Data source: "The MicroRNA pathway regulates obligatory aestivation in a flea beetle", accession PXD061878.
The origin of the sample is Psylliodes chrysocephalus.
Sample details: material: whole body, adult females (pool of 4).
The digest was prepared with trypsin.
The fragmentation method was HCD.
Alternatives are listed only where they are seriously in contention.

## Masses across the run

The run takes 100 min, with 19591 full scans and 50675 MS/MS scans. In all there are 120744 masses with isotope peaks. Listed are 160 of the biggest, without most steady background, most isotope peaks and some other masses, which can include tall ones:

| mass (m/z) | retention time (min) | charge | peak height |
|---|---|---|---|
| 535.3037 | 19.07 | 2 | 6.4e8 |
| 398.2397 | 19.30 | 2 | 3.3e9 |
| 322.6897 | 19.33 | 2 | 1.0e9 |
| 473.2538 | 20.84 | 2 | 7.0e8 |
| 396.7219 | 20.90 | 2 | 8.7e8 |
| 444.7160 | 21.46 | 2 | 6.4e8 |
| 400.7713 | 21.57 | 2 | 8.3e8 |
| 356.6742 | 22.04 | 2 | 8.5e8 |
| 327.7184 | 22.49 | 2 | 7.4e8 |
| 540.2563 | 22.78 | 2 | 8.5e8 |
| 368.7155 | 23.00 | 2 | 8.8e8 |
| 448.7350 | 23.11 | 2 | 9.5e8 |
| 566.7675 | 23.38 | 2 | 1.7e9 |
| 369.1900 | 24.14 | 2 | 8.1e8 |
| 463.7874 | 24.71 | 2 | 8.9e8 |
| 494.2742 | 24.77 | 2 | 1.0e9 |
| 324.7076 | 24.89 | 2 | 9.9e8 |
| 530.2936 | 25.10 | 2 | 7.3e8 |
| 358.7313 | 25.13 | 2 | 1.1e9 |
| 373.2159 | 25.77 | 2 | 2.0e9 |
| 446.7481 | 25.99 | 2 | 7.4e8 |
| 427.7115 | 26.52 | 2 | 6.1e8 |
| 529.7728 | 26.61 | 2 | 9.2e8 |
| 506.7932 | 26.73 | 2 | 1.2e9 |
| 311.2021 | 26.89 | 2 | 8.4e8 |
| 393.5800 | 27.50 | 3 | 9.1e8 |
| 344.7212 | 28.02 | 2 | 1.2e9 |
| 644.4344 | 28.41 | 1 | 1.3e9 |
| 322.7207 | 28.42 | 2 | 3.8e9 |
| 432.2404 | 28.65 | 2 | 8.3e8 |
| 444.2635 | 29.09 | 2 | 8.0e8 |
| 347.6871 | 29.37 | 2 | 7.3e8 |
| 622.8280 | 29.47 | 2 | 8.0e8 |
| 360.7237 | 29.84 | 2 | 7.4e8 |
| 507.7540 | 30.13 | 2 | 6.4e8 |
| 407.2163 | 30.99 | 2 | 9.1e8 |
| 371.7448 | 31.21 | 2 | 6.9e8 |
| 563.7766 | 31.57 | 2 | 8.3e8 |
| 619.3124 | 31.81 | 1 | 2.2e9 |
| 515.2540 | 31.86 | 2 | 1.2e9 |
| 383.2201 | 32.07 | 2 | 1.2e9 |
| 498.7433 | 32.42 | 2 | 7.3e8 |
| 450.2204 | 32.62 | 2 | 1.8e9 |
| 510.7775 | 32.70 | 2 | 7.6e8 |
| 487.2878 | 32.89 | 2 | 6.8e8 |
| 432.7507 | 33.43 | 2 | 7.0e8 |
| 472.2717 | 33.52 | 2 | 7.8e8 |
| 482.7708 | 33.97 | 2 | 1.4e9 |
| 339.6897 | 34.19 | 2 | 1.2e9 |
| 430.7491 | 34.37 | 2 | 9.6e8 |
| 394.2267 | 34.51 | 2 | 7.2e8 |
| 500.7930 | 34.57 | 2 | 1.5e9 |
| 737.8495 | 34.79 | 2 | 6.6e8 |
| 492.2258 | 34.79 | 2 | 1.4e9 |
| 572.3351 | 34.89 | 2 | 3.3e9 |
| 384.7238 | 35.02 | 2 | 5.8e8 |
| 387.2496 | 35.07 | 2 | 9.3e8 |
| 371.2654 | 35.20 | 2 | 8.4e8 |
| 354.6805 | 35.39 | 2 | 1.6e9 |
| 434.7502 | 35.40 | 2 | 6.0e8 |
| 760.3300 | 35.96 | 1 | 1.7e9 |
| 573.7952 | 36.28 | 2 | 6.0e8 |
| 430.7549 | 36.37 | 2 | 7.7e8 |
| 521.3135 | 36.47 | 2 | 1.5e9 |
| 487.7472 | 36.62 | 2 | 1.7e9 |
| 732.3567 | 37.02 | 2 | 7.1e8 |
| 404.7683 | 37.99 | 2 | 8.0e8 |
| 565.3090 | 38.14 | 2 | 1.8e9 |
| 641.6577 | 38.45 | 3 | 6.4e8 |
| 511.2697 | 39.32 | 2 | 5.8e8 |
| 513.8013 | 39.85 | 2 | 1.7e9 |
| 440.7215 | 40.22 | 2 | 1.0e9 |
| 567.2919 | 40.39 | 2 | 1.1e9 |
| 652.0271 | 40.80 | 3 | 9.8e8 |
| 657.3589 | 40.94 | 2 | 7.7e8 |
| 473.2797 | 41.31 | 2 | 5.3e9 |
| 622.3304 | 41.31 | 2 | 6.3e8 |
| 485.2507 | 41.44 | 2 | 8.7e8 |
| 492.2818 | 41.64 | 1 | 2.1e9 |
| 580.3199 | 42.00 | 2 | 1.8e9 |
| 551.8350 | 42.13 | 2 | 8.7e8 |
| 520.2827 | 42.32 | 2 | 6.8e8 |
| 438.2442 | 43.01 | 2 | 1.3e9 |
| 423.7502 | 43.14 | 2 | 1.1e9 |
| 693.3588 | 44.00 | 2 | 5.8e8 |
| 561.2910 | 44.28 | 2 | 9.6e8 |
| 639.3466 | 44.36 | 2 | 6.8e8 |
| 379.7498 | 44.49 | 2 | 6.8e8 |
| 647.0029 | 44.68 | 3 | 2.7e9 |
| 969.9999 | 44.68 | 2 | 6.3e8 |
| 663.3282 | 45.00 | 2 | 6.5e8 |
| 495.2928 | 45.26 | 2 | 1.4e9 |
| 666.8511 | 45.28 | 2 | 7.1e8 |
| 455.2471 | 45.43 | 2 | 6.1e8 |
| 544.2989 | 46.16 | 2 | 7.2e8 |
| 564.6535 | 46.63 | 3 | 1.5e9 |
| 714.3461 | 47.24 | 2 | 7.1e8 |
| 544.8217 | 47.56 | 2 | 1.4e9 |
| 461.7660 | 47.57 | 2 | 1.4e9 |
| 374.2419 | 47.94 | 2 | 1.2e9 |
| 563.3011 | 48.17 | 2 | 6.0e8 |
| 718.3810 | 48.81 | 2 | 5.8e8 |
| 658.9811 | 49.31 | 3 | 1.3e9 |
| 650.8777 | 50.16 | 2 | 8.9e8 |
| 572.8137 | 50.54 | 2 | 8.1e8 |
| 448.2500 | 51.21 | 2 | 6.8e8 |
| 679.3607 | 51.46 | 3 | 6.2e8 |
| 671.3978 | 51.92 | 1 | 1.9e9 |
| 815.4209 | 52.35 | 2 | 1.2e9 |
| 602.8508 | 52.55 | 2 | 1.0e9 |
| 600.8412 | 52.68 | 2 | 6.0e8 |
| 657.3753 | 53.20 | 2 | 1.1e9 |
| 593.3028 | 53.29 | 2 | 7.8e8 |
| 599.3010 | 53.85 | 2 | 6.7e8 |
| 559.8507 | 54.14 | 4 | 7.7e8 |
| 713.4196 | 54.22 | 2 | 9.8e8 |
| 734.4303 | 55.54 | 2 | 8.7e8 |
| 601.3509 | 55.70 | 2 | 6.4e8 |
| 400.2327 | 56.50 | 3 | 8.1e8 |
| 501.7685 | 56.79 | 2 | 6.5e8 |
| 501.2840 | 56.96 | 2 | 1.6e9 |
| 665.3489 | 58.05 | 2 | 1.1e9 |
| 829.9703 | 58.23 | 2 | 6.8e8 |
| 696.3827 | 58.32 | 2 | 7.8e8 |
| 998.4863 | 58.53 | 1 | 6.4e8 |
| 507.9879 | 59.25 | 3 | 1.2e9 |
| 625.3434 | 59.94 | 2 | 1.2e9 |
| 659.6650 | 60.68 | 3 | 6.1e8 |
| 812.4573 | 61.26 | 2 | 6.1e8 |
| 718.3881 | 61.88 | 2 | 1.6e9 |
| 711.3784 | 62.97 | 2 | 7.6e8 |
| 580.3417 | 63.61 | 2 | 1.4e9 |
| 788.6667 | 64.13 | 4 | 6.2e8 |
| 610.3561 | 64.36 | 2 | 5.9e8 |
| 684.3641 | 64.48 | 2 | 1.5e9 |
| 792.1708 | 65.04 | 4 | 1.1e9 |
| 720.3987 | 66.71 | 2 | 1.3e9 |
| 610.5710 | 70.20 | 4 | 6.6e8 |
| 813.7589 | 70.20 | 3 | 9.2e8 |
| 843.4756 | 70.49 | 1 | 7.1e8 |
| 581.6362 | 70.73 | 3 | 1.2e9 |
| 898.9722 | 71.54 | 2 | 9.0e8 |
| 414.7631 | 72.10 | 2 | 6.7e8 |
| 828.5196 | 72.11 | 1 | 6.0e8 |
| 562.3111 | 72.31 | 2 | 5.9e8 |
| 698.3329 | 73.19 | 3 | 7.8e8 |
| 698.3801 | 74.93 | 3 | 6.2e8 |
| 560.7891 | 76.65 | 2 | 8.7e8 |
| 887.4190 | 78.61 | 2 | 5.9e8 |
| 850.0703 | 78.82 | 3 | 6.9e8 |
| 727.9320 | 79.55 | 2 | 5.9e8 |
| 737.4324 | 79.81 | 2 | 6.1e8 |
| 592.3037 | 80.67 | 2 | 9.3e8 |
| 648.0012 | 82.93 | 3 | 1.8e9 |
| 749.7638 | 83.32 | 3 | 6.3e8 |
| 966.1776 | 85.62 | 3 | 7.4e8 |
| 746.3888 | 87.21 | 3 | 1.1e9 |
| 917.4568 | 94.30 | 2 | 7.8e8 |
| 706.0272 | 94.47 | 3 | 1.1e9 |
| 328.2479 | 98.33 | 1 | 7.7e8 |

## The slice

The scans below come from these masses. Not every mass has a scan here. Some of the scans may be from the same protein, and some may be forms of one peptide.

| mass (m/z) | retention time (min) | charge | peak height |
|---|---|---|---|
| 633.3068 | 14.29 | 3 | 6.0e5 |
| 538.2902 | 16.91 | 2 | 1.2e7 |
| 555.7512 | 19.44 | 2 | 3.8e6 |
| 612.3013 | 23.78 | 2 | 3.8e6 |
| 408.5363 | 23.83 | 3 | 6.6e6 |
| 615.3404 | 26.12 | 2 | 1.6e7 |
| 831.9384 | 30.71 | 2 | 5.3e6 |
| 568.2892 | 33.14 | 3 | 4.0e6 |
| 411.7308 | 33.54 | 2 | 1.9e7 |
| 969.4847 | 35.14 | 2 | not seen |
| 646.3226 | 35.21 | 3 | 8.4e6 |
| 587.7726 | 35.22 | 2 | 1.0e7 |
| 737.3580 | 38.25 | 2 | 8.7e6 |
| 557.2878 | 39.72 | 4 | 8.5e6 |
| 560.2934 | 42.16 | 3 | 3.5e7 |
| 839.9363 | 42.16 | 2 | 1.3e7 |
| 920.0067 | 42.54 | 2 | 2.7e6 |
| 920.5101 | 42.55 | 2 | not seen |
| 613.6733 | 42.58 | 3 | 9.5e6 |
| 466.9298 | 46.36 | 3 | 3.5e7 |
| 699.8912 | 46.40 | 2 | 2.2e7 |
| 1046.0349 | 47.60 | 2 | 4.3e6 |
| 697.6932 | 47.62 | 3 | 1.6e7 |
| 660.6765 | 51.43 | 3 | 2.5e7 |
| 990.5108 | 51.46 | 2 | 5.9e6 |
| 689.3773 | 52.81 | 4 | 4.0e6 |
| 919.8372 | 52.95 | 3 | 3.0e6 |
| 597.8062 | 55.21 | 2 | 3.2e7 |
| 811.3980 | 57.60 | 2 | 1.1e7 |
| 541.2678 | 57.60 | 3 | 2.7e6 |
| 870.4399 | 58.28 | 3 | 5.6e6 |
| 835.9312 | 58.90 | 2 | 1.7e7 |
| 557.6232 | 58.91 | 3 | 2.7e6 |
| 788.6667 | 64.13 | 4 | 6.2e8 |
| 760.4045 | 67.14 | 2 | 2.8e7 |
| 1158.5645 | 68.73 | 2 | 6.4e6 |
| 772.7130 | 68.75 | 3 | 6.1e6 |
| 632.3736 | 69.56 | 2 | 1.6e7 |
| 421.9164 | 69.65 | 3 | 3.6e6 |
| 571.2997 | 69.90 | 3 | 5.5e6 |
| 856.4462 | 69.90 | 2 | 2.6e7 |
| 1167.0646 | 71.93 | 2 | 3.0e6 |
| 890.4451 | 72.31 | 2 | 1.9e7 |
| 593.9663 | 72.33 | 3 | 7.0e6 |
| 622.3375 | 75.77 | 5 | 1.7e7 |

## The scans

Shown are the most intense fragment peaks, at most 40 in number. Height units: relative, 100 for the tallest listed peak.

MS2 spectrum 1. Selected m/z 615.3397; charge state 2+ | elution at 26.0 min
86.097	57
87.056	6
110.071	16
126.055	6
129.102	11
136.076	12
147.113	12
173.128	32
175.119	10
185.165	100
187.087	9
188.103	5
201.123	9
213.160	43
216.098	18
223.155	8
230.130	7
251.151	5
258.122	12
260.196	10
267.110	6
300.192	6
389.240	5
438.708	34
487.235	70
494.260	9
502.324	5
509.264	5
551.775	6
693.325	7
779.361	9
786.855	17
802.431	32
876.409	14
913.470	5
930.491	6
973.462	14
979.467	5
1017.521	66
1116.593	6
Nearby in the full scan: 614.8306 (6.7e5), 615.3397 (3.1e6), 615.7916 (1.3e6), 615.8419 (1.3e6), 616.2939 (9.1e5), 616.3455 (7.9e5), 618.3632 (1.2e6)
Top hit: IVSQGENLELK
Estimated confidence: firm
Peak labels: L/I immonium = 86.097, N immonium = 87.056, y1-H2O = 129.102, y1 = 147.113, a2 = 185.165, int(SQ-CO) = 188.103, b2 = 213.160, int(SQ) = 216.098, y2 = 260.196, b3 = 300.192, y3 = 389.240, y4 = 502.324, y9²⁺ = 509.264, y7 = 802.431, y8-NH3 = 913.470, y8 = 930.491, y9 = 1017.521, y10 = 1116.593

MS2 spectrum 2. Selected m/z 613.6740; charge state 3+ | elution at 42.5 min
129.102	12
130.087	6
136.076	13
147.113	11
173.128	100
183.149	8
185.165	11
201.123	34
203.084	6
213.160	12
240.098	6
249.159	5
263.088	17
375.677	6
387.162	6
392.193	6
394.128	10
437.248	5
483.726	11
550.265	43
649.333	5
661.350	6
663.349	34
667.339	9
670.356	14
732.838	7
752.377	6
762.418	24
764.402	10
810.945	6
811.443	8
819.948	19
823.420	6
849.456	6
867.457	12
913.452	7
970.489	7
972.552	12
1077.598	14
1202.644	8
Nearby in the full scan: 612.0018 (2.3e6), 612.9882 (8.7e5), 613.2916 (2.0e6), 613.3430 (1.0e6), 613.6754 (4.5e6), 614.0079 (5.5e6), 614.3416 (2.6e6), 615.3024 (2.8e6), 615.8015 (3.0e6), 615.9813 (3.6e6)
Top hit: SIVTVHTEPIVLGTNMK
Estimated confidence: firm
Peak labels: y1-H2O = 129.102, y1-NH3 = 130.087, y1 = 147.113, a2 = 173.128, int(IV-CO) = 185.165, b2 = 201.123, int(IV) = 213.160, y3 = 392.193, int(VTVH) = 437.248, y5 = 550.265, y12-H2O²⁺ = 661.350, y6 = 663.349, y12²⁺ = 670.356, y7 = 762.418, y15-H2O²⁺ = 810.945, y15-H2O²⁺ iso1 = 811.443, y15²⁺ = 819.948, b8 = 867.457, y9 = 972.552, b10 = 1077.598, y11 = 1202.644

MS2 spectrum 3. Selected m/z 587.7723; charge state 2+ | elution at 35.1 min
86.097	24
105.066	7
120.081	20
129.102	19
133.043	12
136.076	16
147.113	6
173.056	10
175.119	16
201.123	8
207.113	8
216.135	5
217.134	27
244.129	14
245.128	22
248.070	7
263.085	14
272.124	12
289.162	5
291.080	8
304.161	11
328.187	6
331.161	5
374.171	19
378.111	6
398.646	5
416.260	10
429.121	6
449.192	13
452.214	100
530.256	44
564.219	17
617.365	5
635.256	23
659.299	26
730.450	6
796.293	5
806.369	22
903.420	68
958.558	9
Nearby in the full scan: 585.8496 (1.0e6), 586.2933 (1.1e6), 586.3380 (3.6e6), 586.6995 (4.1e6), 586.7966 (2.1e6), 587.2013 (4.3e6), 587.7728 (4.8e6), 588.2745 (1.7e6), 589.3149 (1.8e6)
Top hit: DGVPFEPEER
Estimated confidence: firm
Peak labels: F immonium = 120.081, b2 = 173.056, y1 = 175.119, int(PF-CO) = 217.134, a3 = 244.129, int(PF) = 245.128, b3 = 272.124, y2 = 304.161, int(PFE) = 374.171, y7²⁺ = 452.214, y4 = 530.256, y5 = 659.299, y6 = 806.369, y7 = 903.420
Probably mixed in: SKDILSIEIR, 2+, precursor 587.35. Ions: b2 = 216.135, b3 = 331.161, y5 = 617.365, y6 = 730.450, y8 = 958.558

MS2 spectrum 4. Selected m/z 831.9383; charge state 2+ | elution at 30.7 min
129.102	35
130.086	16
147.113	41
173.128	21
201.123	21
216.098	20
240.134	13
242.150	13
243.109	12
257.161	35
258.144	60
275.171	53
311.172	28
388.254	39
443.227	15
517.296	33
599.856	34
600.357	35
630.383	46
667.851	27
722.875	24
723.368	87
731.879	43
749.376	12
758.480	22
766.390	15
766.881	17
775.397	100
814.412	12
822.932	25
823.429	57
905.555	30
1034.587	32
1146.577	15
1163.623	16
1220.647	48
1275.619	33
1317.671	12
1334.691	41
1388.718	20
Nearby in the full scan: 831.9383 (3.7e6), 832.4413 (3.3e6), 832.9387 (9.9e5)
Top hit: ISQNGEEFKLEIQK
Estimated confidence: firm
Peak labels: y1-H2O = 129.102, y1-NH3 = 130.086, y1 = 147.113, a2 = 173.128, b2 = 201.123, int(SQ) = 216.098, int(IQ) = 242.150, int(QN) = 243.109, y2-H2O = 257.161, y2-NH3 = 258.144, y2 = 275.171, b3-H2O = 311.172, y3 = 388.254, b4 = 443.227, y4 = 517.296, y5 = 630.383, y11²⁺ = 667.851, y12-H2O²⁺ = 722.875, y12-NH3²⁺ = 723.368, y12²⁺ = 731.879, y6 = 758.480, y13-H2O²⁺ = 766.390, y13-NH3²⁺ = 766.881, y13²⁺ = 775.397, p-H2O²⁺ = 822.932, p-NH3²⁺ = 823.429, y8 = 1034.587, b10 = 1146.577, y9 = 1163.623, y10 = 1220.647, b11 = 1275.619, y11-NH3 = 1317.671, y11 = 1334.691, b12 = 1388.718

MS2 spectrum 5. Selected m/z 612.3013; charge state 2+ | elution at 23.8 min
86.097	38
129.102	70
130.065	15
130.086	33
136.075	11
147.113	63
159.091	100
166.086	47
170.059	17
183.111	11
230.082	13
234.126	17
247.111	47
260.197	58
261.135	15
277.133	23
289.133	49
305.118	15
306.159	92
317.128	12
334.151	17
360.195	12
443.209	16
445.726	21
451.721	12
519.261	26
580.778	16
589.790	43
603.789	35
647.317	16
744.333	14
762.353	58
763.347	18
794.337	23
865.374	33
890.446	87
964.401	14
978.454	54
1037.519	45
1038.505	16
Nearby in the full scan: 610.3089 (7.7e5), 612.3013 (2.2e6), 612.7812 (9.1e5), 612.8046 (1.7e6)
Top hit: WFKDEEEIK
Estimated confidence: firm
Peak labels: L/I immonium = 86.097, y1-H2O = 129.102, y1-NH3 = 130.086, y1 = 147.113, W immonium = 159.091, y2 = 260.197, a2 = 306.159, b2 = 334.151, y7²⁺ = 445.726, y8²⁺ = 519.261, p-NH3²⁺ = 603.789, y5 = 647.317, y6-H2O = 744.333, y6 = 762.353, y7 = 890.446, b7 = 964.401, y8 = 1037.519
Probably mixed in: VM[Oxidation]IATEEEMR, 2+, precursor 612.78. Ions: b2 = 247.111, b3 = 360.195, y6 = 794.337, y7 = 865.374, y8 = 978.454

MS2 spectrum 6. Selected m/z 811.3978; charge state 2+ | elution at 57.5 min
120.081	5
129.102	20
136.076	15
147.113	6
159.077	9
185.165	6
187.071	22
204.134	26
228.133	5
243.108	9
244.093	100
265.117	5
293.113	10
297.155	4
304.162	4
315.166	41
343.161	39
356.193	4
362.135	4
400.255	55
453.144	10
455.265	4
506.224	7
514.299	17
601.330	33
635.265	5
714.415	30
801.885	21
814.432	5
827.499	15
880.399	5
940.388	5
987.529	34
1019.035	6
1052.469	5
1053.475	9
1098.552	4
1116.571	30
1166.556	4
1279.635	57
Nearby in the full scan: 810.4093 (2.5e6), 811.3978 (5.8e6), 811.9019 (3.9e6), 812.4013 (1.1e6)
Top hit: DAGVYEC[Carbamidomethyl]ILSNPVGK
Estimated confidence: firm
Peak labels: y1-H2O = 129.102, Y immonium = 136.076, y1 = 147.113, a2 = 159.077, b2 = 187.071, y2 = 204.134, int(AGV) = 228.133, b3 = 244.093, int(YE-CO) = 265.117, int(YE) = 293.113, a4 = 315.166, b4 = 343.161, y4 = 400.255, int(YEC[Carbamidomethyl]) = 453.144, b5 = 506.224, y5 = 514.299, y6 = 601.330, b6 = 635.265, y7 = 714.415, y8 = 827.499, y9 = 987.529, y10-H2O = 1098.552, y10 = 1116.571, y11 = 1279.635

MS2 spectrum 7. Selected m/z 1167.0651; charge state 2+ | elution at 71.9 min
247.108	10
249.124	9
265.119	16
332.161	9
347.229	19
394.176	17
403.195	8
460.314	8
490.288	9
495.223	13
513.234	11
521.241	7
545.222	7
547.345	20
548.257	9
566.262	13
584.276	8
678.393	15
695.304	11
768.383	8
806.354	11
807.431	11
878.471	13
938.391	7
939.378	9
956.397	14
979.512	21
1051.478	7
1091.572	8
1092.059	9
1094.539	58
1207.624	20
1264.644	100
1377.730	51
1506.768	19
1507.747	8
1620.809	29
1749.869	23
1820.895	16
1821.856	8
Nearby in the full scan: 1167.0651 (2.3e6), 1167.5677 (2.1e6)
Top hit: YTFTAENELGIDTAEMSLTVK
Estimated confidence: firm
Peak labels: b2-H2O = 247.108, int(TF) = 249.124, b2 = 265.119, y3 = 347.229, b3-H2O = 394.176, y4 = 460.314, b4-H2O = 495.223, b4 = 513.234, y5 = 547.345, b5-H2O = 566.262, b5 = 584.276, b6-H2O = 695.304, y7 = 807.431, y8 = 878.471, b8-H2O = 938.391, b8-NH3 = 939.378, b8 = 956.397, y9 = 979.512, b9-H2O = 1051.478, y10 = 1094.539, y11 = 1207.624, y12 = 1264.644, y13 = 1377.730, y14 = 1506.768, y15 = 1620.809, y16 = 1749.869, y17 = 1820.895

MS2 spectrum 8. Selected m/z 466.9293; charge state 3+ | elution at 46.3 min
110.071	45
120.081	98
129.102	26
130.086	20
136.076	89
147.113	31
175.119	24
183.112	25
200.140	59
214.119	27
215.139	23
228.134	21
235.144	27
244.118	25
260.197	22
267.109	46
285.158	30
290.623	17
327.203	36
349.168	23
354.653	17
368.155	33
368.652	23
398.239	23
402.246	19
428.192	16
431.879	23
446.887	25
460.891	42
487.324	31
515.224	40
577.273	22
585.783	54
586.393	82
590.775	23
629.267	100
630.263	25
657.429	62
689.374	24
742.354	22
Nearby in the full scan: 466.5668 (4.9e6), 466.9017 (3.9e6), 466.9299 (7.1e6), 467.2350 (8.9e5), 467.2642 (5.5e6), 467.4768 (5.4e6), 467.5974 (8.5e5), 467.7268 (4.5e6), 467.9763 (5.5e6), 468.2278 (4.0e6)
Top hit: HETFNLAVNLIK
Estimated confidence: firm
Peak labels: H immonium = 110.071, F immonium = 120.081, y1-H2O = 129.102, y1-NH3 = 130.086, y1 = 147.113, int(NL-CO) = 200.140, int(VN) = 214.119, int(NL) = 228.134, y2 = 260.197, b2 = 267.109, int(AVN) = 285.158, int(VNL) = 327.203, b3 = 368.155, int(NLAV) = 398.239, y4 = 487.324, b4 = 515.224, y5 = 586.393, b5 = 629.267, y6 = 657.429, b6 = 742.354

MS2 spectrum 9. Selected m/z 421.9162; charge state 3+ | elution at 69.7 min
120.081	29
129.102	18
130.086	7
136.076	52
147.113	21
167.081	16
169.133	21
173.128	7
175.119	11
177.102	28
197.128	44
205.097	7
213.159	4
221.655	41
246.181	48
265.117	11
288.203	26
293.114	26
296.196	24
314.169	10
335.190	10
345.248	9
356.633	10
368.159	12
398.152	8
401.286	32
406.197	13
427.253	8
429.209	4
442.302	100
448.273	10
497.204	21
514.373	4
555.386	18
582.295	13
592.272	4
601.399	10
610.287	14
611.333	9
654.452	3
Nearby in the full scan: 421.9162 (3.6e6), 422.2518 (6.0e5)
Top hit: GFYELVIPVVK
Estimated confidence: firm
Peak labels: F immonium = 120.081, y1-H2O = 129.102, y1-NH3 = 130.086, Y immonium = 136.076, y1 = 147.113, int(PV-CO) = 169.133, y3²⁺ = 173.128, a2 = 177.102, int(PV) = 197.128, b2 = 205.097, int(LV) = 213.159, y4²⁺ = 221.655, y2 = 246.181, int(YE-CO) = 265.117, int(YE) = 293.114, int(PVV) = 296.196, y3 = 345.248, b3 = 368.159, int(YEL) = 406.197, y4 = 442.302, b4 = 497.204, y5 = 555.386, a5 = 582.295, b5-H2O = 592.272, b5 = 610.287, y6 = 654.452

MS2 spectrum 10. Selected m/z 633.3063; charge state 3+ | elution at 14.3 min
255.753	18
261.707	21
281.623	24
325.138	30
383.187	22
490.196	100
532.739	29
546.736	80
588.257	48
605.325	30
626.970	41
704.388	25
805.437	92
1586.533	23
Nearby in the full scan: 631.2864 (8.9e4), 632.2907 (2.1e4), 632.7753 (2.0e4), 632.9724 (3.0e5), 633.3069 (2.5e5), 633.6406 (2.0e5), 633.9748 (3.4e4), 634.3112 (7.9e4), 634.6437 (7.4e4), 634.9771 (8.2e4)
Top hit: HGETHSESNLTVTDNKK with an M+1 precursor
Estimated confidence: good
Peak labels: b5²⁺ = 281.623, b6²⁺ = 325.138, b9²⁺ = 490.196, b10²⁺ = 546.736, b11-H2O²⁺ = 588.257, y5 = 605.325, p-H2O³⁺ = 626.970, y6 = 704.388, y7 = 805.437

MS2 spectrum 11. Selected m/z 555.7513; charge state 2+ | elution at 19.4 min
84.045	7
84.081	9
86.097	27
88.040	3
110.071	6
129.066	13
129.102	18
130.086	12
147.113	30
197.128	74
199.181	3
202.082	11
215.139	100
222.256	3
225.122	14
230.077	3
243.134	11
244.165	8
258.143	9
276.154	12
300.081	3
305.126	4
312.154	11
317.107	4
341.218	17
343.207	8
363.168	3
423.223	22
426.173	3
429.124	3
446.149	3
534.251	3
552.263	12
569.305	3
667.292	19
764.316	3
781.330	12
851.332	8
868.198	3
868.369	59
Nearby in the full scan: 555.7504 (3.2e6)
Top hit: EISNDEFEK
Estimated confidence: firm
Peak labels: E-H2O immonium = 84.045, K-NH3 immonium = 84.081, L/I immonium = 86.097, D immonium = 88.040, y1-H2O = 129.102, y1-NH3 = 130.086, y1 = 147.113, int(SN) = 202.082, a2 = 215.139, b2-H2O = 225.122, int(ND) = 230.077, b2 = 243.134, y2-H2O = 258.143, y2 = 276.154, b3-H2O = 312.154, int(SND) = 317.107, y3 = 423.223, y7-NH3²⁺ = 426.173, int(SNDE) = 446.149, y4-H2O = 534.251, y4 = 552.263, y5 = 667.292, y6-NH3 = 764.316, y6 = 781.330, y7-NH3 = 851.332, y7 = 868.369

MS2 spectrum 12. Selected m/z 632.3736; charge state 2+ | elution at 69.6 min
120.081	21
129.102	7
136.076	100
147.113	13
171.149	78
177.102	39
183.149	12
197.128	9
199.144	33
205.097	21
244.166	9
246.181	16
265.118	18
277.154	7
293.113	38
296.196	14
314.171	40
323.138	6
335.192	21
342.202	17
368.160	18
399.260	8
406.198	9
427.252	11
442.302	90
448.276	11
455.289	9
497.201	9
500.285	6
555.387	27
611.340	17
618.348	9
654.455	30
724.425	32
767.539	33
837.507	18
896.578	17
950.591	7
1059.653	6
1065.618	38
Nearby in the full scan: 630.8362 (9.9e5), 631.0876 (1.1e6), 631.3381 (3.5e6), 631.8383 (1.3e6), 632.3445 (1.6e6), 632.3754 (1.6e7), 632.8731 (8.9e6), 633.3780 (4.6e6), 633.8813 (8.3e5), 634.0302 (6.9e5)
The same neutral mass as scan 9, in a different charge state and at about the same time. Recurring here: scan 9's b2, b3, b4, y1, y2, y4, y5 and y6.
Top hit: GFYELVIPVVK
Estimated confidence: firm
Peak labels: F immonium = 120.081, y1-H2O = 129.102, Y immonium = 136.076, y1 = 147.113, int(VV-CO) = 171.149, a2 = 177.102, int(PV) = 197.128, int(VV) = 199.144, b2 = 205.097, y2 = 246.181, int(YE-CO) = 265.118, int(YE) = 293.113, int(PVV) = 296.196, int(ELV) = 342.202, b3 = 368.160, int(YEL) = 406.198, y4 = 442.302, int(ELVI) = 455.289, b4 = 497.201, y5 = 555.387, y6 = 654.455, y7 = 767.539, y8 = 896.578, y9 = 1059.653

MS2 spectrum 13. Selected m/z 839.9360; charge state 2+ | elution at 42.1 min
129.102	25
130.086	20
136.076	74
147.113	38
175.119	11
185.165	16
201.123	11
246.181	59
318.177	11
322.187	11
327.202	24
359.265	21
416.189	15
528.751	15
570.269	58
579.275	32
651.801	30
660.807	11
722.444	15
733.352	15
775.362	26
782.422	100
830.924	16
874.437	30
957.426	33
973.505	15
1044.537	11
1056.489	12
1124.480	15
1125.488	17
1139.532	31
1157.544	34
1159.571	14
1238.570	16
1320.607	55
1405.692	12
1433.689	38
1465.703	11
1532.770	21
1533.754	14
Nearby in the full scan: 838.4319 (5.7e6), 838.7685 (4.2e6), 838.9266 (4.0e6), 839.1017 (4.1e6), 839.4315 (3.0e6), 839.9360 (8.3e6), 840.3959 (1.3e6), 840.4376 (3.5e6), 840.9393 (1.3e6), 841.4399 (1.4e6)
Top hit: DGSRPESLDVTYIVK
Estimated confidence: firm
Peak labels: y1-H2O = 129.102, y1-NH3 = 130.086, Y immonium = 136.076, y1 = 147.113, int(SL) = 201.123, y2 = 246.181, y3 = 359.265, b4 = 416.189, b10²⁺ = 528.751, b11-H2O²⁺ = 570.269, b11²⁺ = 579.275, b12-H2O²⁺ = 651.801, b12²⁺ = 660.807, y6 = 722.444, y14²⁺ = 782.422, p-H2O²⁺ = 830.924, b9 = 957.426, b10 = 1056.489, b11-H2O = 1139.532, b11 = 1157.544, b12 = 1320.607, a13 = 1405.692, b13 = 1433.689, b14 = 1532.770

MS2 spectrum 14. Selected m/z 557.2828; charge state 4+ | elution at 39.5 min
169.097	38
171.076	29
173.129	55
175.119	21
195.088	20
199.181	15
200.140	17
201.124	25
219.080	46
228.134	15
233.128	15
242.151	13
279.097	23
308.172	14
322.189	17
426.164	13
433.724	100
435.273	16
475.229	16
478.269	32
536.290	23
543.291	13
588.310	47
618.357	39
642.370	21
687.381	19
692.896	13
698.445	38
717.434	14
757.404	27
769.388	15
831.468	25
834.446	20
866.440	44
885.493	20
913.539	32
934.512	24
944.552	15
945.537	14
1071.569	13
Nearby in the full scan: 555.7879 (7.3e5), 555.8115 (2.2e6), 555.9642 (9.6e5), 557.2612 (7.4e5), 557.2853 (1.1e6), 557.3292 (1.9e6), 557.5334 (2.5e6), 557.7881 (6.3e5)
Top hit: GHISC[Carbamidomethyl]SAELTVHGTVNQLFR
Estimated confidence: good
Peak labels: y1 = 175.119, b2 = 195.088, b3 = 308.172, y2 = 322.189, y3 = 435.273, y9²⁺ = 536.290, y12²⁺ = 692.896, y13²⁺ = 757.404, y8 = 934.512, y9 = 1071.569

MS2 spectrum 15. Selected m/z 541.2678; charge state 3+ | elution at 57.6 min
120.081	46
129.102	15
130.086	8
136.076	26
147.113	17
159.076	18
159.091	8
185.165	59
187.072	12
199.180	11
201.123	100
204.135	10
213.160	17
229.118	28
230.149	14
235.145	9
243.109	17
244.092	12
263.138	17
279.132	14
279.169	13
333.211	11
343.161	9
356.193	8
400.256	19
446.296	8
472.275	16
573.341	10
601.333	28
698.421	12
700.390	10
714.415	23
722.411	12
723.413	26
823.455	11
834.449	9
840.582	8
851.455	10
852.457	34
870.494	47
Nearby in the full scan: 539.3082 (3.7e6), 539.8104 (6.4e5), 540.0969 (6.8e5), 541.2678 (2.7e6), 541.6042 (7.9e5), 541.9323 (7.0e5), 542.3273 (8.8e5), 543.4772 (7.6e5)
The same neutral mass as scan 6, in a different charge state and at about the same time. The peaks in common include scan 6's b2, b3, b4, y1, y2, y4, y6 and y7.
Top hit: DAGVYEC[Carbamidomethyl]ILSNPVGK
Estimated confidence: firm
Peak labels: y1-H2O = 129.102, y1-NH3 = 130.086, Y immonium = 136.076, y1 = 147.113, a2 = 159.076, b2 = 187.072, y2 = 204.135, b3 = 244.092, b4 = 343.161, y4 = 400.256, y6 = 601.333, y7 = 714.415

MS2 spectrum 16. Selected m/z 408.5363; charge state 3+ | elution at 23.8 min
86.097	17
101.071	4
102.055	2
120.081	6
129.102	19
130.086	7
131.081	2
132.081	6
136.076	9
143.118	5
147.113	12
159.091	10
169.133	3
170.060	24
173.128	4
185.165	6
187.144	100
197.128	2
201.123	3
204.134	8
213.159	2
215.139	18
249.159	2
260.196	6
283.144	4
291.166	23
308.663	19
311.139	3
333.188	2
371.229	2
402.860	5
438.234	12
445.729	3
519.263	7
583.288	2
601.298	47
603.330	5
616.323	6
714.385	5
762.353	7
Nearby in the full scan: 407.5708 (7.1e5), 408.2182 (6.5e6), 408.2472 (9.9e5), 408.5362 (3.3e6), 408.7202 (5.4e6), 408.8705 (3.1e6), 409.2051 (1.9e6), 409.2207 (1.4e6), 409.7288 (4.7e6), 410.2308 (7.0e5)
Same neutral mass as scan 5, at another charge and at about the same time. Shared peaks include scan 5's y1, y2, y6, y7²⁺ and y8²⁺.
Top hit: WFKDEEEIK
Estimated confidence: firm
Peak labels: L/I immonium = 86.097, E immonium = 102.055, F immonium = 120.081, y1-H2O = 129.102, y1-NH3 = 130.086, y1 = 147.113, W immonium = 159.091, y2 = 260.196, y3-H2O = 371.229, p-NH3³⁺ = 402.860, y7²⁺ = 445.729, y8²⁺ = 519.263, y6 = 762.353

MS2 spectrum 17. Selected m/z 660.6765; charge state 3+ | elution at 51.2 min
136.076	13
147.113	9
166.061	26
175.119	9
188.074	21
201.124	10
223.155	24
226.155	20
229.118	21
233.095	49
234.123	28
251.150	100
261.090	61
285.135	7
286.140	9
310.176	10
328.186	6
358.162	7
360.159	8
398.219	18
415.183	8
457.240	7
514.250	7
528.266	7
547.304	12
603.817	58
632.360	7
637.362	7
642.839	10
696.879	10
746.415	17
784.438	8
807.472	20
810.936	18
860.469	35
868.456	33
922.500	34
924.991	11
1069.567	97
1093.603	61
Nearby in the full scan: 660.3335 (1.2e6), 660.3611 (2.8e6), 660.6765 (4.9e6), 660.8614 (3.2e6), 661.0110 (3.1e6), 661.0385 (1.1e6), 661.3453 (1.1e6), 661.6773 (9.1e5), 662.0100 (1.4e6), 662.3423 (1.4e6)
Top hit: MEVEVEGIPKPSVQFYK
Estimated confidence: firm
Peak labels: Y immonium = 136.076, y1 = 147.113, a2 = 233.095, b2 = 261.090, int(VEG) = 286.140, y2 = 310.176, int(VEV) = 328.186, int(EVE) = 358.162, b3 = 360.159, int(EVEG) = 415.183, y3 = 457.240, y9²⁺ = 547.304, y11²⁺ = 632.360, int(PKPSVQ) = 637.362, y12²⁺ = 696.879, y13²⁺ = 746.415, y14²⁺ = 810.936, y15²⁺ = 860.469, y7 = 868.456, y16²⁺ = 924.991, y9 = 1093.603

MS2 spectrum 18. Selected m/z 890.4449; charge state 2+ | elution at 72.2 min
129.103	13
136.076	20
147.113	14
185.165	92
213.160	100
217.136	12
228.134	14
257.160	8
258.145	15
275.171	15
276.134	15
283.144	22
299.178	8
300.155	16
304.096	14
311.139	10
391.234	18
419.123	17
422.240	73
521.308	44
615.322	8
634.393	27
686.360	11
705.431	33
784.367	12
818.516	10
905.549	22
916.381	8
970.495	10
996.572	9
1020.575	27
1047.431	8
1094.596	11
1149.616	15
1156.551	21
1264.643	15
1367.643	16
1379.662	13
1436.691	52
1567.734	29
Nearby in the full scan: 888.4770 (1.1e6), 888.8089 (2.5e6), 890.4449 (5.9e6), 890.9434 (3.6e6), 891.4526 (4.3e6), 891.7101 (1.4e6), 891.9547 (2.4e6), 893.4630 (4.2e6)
Top hit: VLMGDDEDSLALVFQK
Estimated confidence: firm
Peak labels: y1-H2O = 129.103, y1 = 147.113, a2 = 185.165, b2 = 213.160, y2-H2O = 257.160, y2-NH3 = 258.145, y2 = 275.171, int(FQ) = 276.134, int(MGD) = 304.096, int(MGDD) = 419.123, y3 = 422.240, y4 = 521.308, y5 = 634.393, y6 = 705.431, y14²⁺ = 784.367, y7 = 818.516, y8 = 905.549, y9 = 1020.575, y10 = 1149.616, y11 = 1264.643, y12 = 1379.662, y13 = 1436.691, y14 = 1567.734

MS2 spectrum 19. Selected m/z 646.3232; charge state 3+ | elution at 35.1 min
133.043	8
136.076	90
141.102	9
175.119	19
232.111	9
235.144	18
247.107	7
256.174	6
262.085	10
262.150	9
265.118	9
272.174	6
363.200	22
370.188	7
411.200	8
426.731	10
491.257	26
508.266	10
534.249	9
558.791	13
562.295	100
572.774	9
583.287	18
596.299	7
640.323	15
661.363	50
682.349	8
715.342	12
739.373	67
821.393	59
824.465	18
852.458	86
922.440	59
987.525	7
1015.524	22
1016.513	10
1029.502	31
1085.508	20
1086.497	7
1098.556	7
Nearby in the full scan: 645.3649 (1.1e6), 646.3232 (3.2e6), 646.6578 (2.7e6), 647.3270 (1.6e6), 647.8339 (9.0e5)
Top hit: VRPDDVGLYTC[Carbamidomethyl]VAQTSR
Estimated confidence: firm
Peak labels: C(cam) immonium = 133.043, Y immonium = 136.076, y1 = 175.119, int(YT-H2O) = 247.107, b2 = 256.174, int(TC[Carbamidomethyl]) = 262.085, y2 = 262.150, int(YT) = 265.118, y3 = 363.200, b7²⁺ = 370.188, y7²⁺ = 411.200, b8²⁺ = 426.731, y4 = 491.257, b9²⁺ = 508.266, y9-H2O²⁺ = 534.249, b10²⁺ = 558.791, y5 = 562.295, b5 = 583.287, p-H2O³⁺ = 640.323, y6 = 661.363, b6 = 682.349, b13-NH3²⁺ = 715.342, b7 = 739.373, y7 = 821.393, a8 = 824.465, b8 = 852.458, y8 = 922.440, a9 = 987.525, b9 = 1015.524, y9 = 1085.508, b10-H2O = 1098.556

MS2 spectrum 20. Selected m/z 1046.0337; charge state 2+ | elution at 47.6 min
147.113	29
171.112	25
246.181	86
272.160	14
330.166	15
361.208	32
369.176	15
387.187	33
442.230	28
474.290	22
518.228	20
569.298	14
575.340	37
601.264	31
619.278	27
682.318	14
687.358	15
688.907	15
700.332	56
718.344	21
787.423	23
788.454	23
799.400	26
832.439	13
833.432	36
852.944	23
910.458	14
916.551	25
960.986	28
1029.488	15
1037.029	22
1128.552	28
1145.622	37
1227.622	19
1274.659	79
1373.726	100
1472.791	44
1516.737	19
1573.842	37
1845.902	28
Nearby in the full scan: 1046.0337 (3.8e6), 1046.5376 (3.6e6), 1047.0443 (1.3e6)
Top hit: GLTDMTVVENDKNVTLDVK
Estimated confidence: firm
Peak labels: y1 = 147.113, b2 = 171.112, y2 = 246.181, b3 = 272.160, int(LTD) = 330.166, y3 = 361.208, b4-H2O = 369.176, b4 = 387.187, int(VVEN) = 442.230, y4 = 474.290, b5 = 518.228, y5 = 575.340, b6-H2O = 601.264, b6 = 619.278, y12²⁺ = 687.358, b7-H2O = 700.332, b7 = 718.344, y14²⁺ = 787.423, y7 = 788.454, b8-H2O = 799.400, y15²⁺ = 852.944, y16²⁺ = 910.458, y8 = 916.551, y17²⁺ = 960.986, p-H2O²⁺ = 1037.029, y10 = 1145.622, y11 = 1274.659, y12 = 1373.726, y13 = 1472.791, b14 = 1516.737, y14 = 1573.842, b17 = 1845.902

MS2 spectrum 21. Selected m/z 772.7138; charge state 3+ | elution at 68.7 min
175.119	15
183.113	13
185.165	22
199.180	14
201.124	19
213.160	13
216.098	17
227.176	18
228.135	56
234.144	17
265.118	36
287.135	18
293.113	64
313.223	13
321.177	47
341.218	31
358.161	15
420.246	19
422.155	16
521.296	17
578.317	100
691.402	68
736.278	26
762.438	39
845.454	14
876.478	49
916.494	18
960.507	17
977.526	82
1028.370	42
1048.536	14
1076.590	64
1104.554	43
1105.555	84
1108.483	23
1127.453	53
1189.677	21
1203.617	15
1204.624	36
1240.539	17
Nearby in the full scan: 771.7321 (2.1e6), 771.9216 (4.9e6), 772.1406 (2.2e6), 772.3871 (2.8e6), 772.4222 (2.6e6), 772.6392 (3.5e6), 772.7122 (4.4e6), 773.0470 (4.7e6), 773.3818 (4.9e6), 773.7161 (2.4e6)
Top hit: YEEQGEYEVIVTNALGTVSSK
Estimated confidence: firm
Peak labels: int(VT-H2O) = 183.113, int(VI-CO) = 185.165, int(VT) = 201.124, int(VI) = 213.160, int(TN) = 216.098, y2 = 234.144, a2 = 265.118, int(TNA) = 287.135, b2 = 293.113, y3 = 321.177, y4 = 420.246, b3 = 422.155, y5 = 521.296, y6 = 578.317, y7 = 691.402, b6 = 736.278, y8 = 762.438, y9 = 876.478, y10-NH3 = 960.507, y10 = 977.526, y11 = 1076.590, b9 = 1127.453, y12 = 1189.677, b10 = 1240.539

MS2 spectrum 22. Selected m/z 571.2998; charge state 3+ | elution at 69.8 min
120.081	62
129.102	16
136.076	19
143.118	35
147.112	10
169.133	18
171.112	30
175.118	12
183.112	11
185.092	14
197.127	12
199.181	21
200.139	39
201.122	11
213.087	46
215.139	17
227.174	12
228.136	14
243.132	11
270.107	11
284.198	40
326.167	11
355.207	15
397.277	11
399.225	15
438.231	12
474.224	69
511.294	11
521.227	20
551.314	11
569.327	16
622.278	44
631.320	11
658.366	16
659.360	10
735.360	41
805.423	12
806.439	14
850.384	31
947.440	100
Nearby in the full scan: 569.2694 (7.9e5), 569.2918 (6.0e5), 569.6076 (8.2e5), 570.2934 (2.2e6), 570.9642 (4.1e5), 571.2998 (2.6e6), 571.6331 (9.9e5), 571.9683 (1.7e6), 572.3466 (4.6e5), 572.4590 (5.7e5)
Top hit: AVIIGDPVPDITWC[Carbamidomethyl]R
Estimated confidence: firm
Peak labels: a2 = 143.118, int(PV-CO) = 169.133, b2 = 171.112, y1 = 175.118, int(DP-CO) = 185.092, int(PV) = 197.127, int(II-CO) = 199.181, int(DP) = 213.087, int(IT) = 215.139, int(II) = 227.174, int(GDP) = 270.107, b3 = 284.198, b4 = 397.277, int(IIGD) = 399.225, y7²⁺ = 474.224, y3 = 521.227, b6-H2O = 551.314, b6 = 569.327, y4 = 622.278, y5 = 735.360, y6 = 850.384, y7 = 947.440

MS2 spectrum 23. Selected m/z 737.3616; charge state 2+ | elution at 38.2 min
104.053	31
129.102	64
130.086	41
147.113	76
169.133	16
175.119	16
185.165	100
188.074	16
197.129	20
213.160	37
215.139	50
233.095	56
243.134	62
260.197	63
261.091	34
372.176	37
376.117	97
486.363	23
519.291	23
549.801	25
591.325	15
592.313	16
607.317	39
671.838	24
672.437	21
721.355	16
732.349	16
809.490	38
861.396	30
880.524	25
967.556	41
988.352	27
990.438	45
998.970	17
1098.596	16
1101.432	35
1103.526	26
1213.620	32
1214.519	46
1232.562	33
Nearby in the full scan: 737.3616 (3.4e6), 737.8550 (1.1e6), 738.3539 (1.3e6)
Top hit: MEDMSAHADLLLK
Estimated confidence: good
Peak labels: M immonium = 104.053, y1-H2O = 129.102, y1-NH3 = 130.086, y1 = 147.113, a2 = 233.095, y2 = 260.197, b2 = 261.091, b3 = 376.117, y4 = 486.363, y10²⁺ = 549.801, y11²⁺ = 607.317, y12²⁺ = 671.838, y7 = 809.490, y8 = 880.524, y9 = 967.556, b9 = 988.352, y10 = 1098.596, b10 = 1101.432, y11 = 1213.620, b11 = 1214.519

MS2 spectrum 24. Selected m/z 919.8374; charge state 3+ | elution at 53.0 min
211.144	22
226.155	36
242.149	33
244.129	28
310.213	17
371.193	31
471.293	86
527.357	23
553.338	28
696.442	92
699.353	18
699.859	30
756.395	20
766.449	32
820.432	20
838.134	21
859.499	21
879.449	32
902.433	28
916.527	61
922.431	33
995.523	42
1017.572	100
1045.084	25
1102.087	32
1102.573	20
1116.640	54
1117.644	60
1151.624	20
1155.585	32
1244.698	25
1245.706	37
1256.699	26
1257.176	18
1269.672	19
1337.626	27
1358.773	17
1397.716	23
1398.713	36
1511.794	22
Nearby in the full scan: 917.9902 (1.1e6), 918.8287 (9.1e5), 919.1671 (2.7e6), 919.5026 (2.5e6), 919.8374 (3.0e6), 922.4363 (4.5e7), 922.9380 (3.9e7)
Top hit: KDPIVNVGGSGMLELQ[Deamidated]VTGYPKPNIK with an M+2 precursor
Estimated confidence: fair
Alternatives: KDPIVNVGGSGMLELQVTGYPKPNIK with an M+3 precursor - speculative
Either deamidation, or the instrument picked a heavier isotope.
Peak labels for the first candidate: int(PI) = 211.144, int(PK) = 226.155, b2 = 244.129, int(PIV) = 310.213, y4 = 471.293, b5 = 553.338, y6 = 696.442, b14²⁺ = 699.353, b14²⁺ iso1 = 699.859, b7 = 766.449, b16²⁺ = 820.432, y7 = 859.499, y8 = 916.527, y19²⁺ = 995.523, y9 = 1017.572, y21²⁺ = 1102.087, y10 = 1116.640, y10 iso1 = 1117.644, y22²⁺ = 1151.624, b12 = 1155.585, y11 = 1245.706, y24²⁺ = 1256.699, y12 = 1358.773, b14 = 1397.716, b14 iso1 = 1398.713

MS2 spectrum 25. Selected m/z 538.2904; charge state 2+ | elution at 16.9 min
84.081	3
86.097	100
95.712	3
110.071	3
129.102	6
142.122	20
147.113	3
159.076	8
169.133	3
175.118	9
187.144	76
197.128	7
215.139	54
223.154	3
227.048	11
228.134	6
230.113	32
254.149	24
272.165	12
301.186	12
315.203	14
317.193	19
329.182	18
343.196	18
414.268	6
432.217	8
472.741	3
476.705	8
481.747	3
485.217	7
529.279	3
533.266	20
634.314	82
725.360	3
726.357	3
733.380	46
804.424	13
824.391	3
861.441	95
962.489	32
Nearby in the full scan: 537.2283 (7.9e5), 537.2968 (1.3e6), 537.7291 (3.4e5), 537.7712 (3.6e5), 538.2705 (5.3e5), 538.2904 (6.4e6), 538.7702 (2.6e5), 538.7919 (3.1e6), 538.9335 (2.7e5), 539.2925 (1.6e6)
Top hit: ITGAVTTDAAR
Estimated confidence: firm
Peak labels: L/I immonium = 86.097, int(TG) = 159.076, y1 = 175.118, a2 = 187.144, b2-H2O = 197.128, b2 = 215.139, int(GAV) = 228.134, int(TGA) = 230.113, b3-H2O = 254.149, a4 = 315.203, y3 = 317.193, int(TGAV) = 329.182, b4 = 343.196, y4 = 432.217, y10-H2O²⁺ = 472.741, y10²⁺ = 481.747, p-H2O²⁺ = 529.279, y5 = 533.266, y6 = 634.314, y7 = 733.380, y8 = 804.424, y9 = 861.441, y10 = 962.489

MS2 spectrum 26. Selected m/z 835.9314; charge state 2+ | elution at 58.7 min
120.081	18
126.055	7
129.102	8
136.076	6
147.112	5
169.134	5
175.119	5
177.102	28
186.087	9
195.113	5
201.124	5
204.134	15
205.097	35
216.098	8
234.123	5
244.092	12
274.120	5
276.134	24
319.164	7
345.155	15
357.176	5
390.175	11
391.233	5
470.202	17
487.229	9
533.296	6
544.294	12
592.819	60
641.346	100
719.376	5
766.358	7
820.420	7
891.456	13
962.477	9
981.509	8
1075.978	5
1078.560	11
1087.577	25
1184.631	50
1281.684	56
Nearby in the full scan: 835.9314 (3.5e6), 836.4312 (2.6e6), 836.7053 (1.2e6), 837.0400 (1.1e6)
Top hit: GFANPPPVATWTLDGK
Estimated confidence: firm
Peak labels: F immonium = 120.081, y1-H2O = 129.102, y1 = 147.112, a2 = 177.102, int(AN) = 186.087, int(PP) = 195.113, y2 = 204.134, b2 = 205.097, b3 = 276.134, y3 = 319.164, b4 = 390.175, int(PPPV) = 391.233, b5-NH3 = 470.202, b5 = 487.229, y5 = 533.296, y10²⁺ = 544.294, y11²⁺ = 592.819, y12²⁺ = 641.346, y6 = 719.376, y7 = 820.420, y8 = 891.456, y10 = 1087.577, y11 = 1184.631, y12 = 1281.684

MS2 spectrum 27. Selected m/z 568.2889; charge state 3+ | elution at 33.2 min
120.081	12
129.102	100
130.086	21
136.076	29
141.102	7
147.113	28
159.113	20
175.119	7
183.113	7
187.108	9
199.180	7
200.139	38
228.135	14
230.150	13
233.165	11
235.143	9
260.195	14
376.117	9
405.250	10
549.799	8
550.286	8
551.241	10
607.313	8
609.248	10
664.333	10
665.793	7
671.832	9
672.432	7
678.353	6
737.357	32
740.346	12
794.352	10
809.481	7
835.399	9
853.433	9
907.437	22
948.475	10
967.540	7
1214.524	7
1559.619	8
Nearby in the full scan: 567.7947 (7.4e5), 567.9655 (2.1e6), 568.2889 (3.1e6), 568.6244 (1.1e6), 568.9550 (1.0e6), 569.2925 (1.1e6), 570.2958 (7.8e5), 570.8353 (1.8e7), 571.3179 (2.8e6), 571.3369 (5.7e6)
Compared with scan 23, this peptide measures about 229.14 Da heavier. Shared peaks include that scan's y1, y2, y7, y9, y10²⁺, y11²⁺ and y12²⁺.
Top hit: TKMEDMSAHADLLLK
Estimated confidence: firm
Peak labels: y1-H2O = 129.102, y1-NH3 = 130.086, y1 = 147.113, b2 = 230.150, y2 = 260.195, int(MED) = 376.117, y7²⁺ = 405.250, y10²⁺ = 549.799, y11²⁺ = 607.313, b11²⁺ = 609.248, b12²⁺ = 665.793, y12²⁺ = 671.832, y6 = 672.432, y13²⁺ = 737.357, y7 = 809.481, y9 = 967.540

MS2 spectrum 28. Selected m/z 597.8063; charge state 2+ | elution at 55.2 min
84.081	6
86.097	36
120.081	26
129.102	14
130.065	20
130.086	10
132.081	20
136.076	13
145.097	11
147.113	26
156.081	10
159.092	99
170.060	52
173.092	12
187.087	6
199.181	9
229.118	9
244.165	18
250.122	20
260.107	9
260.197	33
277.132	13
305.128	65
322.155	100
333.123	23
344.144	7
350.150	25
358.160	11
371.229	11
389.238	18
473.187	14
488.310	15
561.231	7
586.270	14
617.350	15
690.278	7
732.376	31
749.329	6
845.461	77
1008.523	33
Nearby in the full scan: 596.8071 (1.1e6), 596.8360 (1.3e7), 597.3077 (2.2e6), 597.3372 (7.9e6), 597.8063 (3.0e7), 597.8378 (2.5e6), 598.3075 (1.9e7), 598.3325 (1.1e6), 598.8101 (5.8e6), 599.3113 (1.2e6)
Top hit: WYLDEVEIK
Estimated confidence: firm
Peak labels: K-NH3 immonium = 84.081, L/I immonium = 86.097, y1-H2O = 129.102, y1-NH3 = 130.086, Y immonium = 136.076, y1 = 147.113, W immonium = 159.092, int(LD) = 229.118, y2 = 260.197, a2 = 322.155, int(DEV) = 344.144, b2 = 350.150, int(LDE) = 358.160, y3-H2O = 371.229, y3 = 389.238, int(DEVE) = 473.187, y4 = 488.310, y5 = 617.350, y6 = 732.376, y7 = 845.461, y8 = 1008.523

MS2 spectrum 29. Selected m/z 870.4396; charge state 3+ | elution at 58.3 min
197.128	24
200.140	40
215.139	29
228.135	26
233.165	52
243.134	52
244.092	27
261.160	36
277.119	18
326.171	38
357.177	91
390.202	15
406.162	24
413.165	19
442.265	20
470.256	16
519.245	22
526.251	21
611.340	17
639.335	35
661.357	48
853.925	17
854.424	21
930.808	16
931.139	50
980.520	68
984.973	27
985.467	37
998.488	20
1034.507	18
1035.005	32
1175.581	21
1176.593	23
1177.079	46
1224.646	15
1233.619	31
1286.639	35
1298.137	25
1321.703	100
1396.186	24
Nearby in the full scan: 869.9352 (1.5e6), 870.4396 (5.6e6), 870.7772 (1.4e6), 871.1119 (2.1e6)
Top hit: IFEEMPEGEILPPGEKPVFHWK
Estimated confidence: good
Peak labels: a2 = 233.165, b2 = 261.160, b3 = 390.202, int(FEE) = 406.162, int(PEGE) = 413.165, y3 = 470.256, b4 = 519.245, int(PEGEI) = 526.251, int(PEGEIL) = 639.335, y11²⁺ = 661.357, y17²⁺ = 980.520, y10 = 1224.646, y11 = 1321.703

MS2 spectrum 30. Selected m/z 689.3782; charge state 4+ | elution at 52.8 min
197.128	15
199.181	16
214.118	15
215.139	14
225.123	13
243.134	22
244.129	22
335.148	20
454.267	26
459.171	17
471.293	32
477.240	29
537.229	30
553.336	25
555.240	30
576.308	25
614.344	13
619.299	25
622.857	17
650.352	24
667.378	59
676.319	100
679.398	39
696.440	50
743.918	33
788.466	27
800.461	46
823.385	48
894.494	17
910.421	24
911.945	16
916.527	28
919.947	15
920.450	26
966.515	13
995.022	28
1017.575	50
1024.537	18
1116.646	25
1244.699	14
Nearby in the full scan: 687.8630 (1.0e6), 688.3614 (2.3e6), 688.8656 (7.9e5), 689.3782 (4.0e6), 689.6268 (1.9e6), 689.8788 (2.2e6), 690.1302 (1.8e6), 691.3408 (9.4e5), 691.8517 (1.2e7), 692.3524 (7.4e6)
Top hit: KDPIVNVGGSGMLELQVTGYPKPNIK
Estimated confidence: firm
Peak labels: int(VN) = 214.118, int(LE-CO) = 215.139, int(LE-H2O) = 225.123, int(LE) = 243.134, b2 = 244.129, b4 = 454.267, y4 = 471.293, b5 = 553.336, y11-NH3²⁺ = 614.344, y11²⁺ = 622.857, b6-NH3 = 650.352, b6 = 667.378, y12²⁺ = 679.398, y6 = 696.440, y13²⁺ = 743.918, y14²⁺ = 800.461, y16²⁺ = 894.494, y8 = 916.527, y18²⁺ = 966.515, y19²⁺ = 995.022, y9 = 1017.575, b11 = 1024.537, y10 = 1116.646, y11 = 1244.699

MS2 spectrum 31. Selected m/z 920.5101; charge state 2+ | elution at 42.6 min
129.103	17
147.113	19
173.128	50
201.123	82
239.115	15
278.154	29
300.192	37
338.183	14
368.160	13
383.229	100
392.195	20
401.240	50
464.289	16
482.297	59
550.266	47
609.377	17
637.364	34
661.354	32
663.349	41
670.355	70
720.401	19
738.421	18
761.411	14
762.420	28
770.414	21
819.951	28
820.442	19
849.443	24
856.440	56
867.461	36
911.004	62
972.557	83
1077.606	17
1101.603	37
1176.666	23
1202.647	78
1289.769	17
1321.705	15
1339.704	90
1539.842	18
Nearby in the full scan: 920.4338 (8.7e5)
Top hit: SIVTVHTEPIVLGTNMK with an M+1 precursor
Estimated confidence: firm
Peak labels: y1-H2O = 129.103, y1 = 147.113, a2 = 173.128, b2 = 201.123, int(HT) = 239.115, y2 = 278.154, b3 = 300.192, int(TVH) = 338.183, int(HTE) = 368.160, b4-H2O = 383.229, y3 = 392.195, b4 = 401.240, b5-H2O = 482.297, y5 = 550.266, a6 = 609.377, b6 = 637.364, y12-H2O²⁺ = 661.354, y6 = 663.349, y12²⁺ = 670.355, b7-H2O = 720.401, b7 = 738.421, y14-H2O²⁺ = 761.411, y7 = 762.420, y14²⁺ = 770.414, y15²⁺ = 819.951, b8-H2O = 849.443, b8 = 867.461, p-H2O²⁺ = 911.004, y9 = 972.557, b10 = 1077.606, y10 = 1101.603, b11 = 1176.666, y11 = 1202.647, y12-H2O = 1321.705, y12 = 1339.704, y14 = 1539.842

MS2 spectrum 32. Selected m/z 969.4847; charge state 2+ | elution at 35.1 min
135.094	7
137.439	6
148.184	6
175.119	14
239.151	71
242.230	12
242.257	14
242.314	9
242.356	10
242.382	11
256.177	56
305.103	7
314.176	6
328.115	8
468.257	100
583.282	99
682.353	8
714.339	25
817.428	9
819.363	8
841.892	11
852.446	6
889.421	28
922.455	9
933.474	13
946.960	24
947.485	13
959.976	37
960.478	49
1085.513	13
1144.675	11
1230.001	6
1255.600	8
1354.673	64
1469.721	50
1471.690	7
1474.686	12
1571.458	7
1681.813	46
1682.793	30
Top hit: VRPDDVGLYTC[Carbamidomethyl]VAQTSR with an M+1 precursor
Estimated confidence: good
Peak labels: y1 = 175.119, b2-NH3 = 239.151, b2 = 256.177, int(PDD) = 328.115, b4 = 468.257, b5 = 583.282, b6 = 682.353, b8 = 852.446, y8 = 922.455, p-H2O²⁺ = 959.976, p-NH3²⁺ = 960.478, y9 = 1085.513, y11 = 1255.600, y12 = 1354.673, y13 = 1469.721, y15 = 1681.813

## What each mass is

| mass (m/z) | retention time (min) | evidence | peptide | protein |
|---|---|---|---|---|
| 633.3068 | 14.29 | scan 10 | HGETHSESNLTVTDNKK with an M+1 precursor | Obscurin (A0A9P0GAI6) |
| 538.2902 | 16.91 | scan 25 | ITGAVTTDAAR | Obscurin (A0A9P0GAI6) |
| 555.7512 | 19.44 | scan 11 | EISNDEFEK | Obscurin (A0A9P0GAI6) |
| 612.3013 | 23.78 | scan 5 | WFKDEEEIK | Obscurin (A0A9P0GAI6) |
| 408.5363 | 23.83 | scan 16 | WFKDEEEIK | Obscurin (A0A9P0GAI6) |
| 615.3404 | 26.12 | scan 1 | IVSQGENLELK | Obscurin (A0A9P0GAI6) |
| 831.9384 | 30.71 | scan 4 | ISQNGEEFKLEIQK | Obscurin (A0A9P0GAI6) |
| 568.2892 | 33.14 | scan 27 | TKMEDMSAHADLLLK | Obscurin (A0A9P0GAI6) |
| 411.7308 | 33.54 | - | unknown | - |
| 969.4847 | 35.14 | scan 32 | VRPDDVGLYTC[Carbamidomethyl]VAQTSR with an M+1 precursor | Obscurin (A0A9P0GAI6) |
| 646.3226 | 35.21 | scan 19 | VRPDDVGLYTC[Carbamidomethyl]VAQTSR | Obscurin (A0A9P0GAI6) |
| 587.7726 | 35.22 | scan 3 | DGVPFEPEER | Obscurin (A0A9P0GAI6) |
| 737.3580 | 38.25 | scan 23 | MEDMSAHADLLLK | Obscurin (A0A9P0GAI6) |
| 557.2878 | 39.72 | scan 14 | GHISC[Carbamidomethyl]SAELTVHGTVNQLFR | Obscurin (A0A9P0GAI6) |
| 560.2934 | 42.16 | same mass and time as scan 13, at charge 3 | DGSRPESLDVTYIVK | Obscurin (A0A9P0GAI6) |
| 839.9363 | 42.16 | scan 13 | DGSRPESLDVTYIVK | Obscurin (A0A9P0GAI6) |
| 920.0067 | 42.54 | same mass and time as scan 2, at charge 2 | SIVTVHTEPIVLGTNMK | Obscurin (A0A9P0GAI6) |
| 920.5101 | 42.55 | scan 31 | SIVTVHTEPIVLGTNMK with an M+1 precursor | Obscurin (A0A9P0GAI6) |
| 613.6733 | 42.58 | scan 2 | SIVTVHTEPIVLGTNMK | Obscurin (A0A9P0GAI6) |
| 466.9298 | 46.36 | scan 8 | HETFNLAVNLIK | Obscurin (A0A9P0GAI6) |
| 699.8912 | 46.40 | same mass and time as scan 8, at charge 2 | HETFNLAVNLIK | Obscurin (A0A9P0GAI6) |
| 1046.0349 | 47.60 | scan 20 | GLTDMTVVENDKNVTLDVK | Obscurin (A0A9P0GAI6) |
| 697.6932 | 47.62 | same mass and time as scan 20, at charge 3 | GLTDMTVVENDKNVTLDVK | Obscurin (A0A9P0GAI6) |
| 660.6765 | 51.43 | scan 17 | MEVEVEGIPKPSVQFYK | Obscurin (A0A9P0GAI6) |
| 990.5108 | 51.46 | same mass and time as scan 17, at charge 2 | MEVEVEGIPKPSVQFYK | Obscurin (A0A9P0GAI6) |
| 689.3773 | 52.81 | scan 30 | KDPIVNVGGSGMLELQVTGYPKPNIK | Obscurin (A0A9P0GAI6) |
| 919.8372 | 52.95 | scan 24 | KDPIVNVGGSGMLELQ[Deamidated]VTGYPKPNIK with an M+2 precursor (uncertain) | Obscurin (A0A9P0GAI6) |
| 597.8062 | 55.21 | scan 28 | WYLDEVEIK | Obscurin (A0A9P0GAI6) |
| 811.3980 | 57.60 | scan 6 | DAGVYEC[Carbamidomethyl]ILSNPVGK | Obscurin (A0A9P0GAI6) |
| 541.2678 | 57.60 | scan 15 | DAGVYEC[Carbamidomethyl]ILSNPVGK | Obscurin (A0A9P0GAI6) |
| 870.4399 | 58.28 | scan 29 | IFEEMPEGEILPPGEKPVFHWK | Obscurin (A0A9P0GAI6) |
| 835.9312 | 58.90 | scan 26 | GFANPPPVATWTLDGK | Obscurin (A0A9P0GAI6) |
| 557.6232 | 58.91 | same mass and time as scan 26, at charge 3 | GFANPPPVATWTLDGK | Obscurin (A0A9P0GAI6) |
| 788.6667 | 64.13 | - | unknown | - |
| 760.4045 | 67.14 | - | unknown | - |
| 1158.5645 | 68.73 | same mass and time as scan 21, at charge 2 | YEEQGEYEVIVTNALGTVSSK | Obscurin (A0A9P0GAI6) |
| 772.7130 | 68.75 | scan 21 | YEEQGEYEVIVTNALGTVSSK | Obscurin (A0A9P0GAI6) |
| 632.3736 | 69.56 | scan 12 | GFYELVIPVVK | Obscurin (A0A9P0GAI6) |
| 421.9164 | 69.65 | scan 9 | GFYELVIPVVK | Obscurin (A0A9P0GAI6) |
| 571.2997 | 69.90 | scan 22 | AVIIGDPVPDITWC[Carbamidomethyl]R | Obscurin (A0A9P0GAI6) |
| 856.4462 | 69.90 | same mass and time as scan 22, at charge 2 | AVIIGDPVPDITWC[Carbamidomethyl]R | Obscurin (A0A9P0GAI6) |
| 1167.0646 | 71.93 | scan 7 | YTFTAENELGIDTAEMSLTVK | Obscurin (A0A9P0GAI6) |
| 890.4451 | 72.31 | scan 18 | VLMGDDEDSLALVFQK | Obscurin (A0A9P0GAI6) |
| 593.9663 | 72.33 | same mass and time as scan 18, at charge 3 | VLMGDDEDSLALVFQK | Obscurin (A0A9P0GAI6) |
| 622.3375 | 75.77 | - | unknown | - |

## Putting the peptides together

- Scans 1, 2, 3, 4, 5, 6, 7, 8, 9, 10, 11, 12, 13, 14, 15, 16, 17, 18, 19, 20, 21, 22, 23, 24, 25, 26, 27, 28, 29, 30, 31 and 32: 26 peptides of Obscurin (PSYICH_LOCUS8494, A0A9P0GAI6). These scans cover residues 1072-1082, 1097-1135, 1137-1146, 1149-1201, 1213-1238, 1277-1297, 1304-1335, 1404-1414, 1427-1435, 1453-1463, 1492-1510, 1521-1529, 1637-1717, 1729-1742, 1747-1761, 1800-1814 and 1818-1826 of its 4074 residues.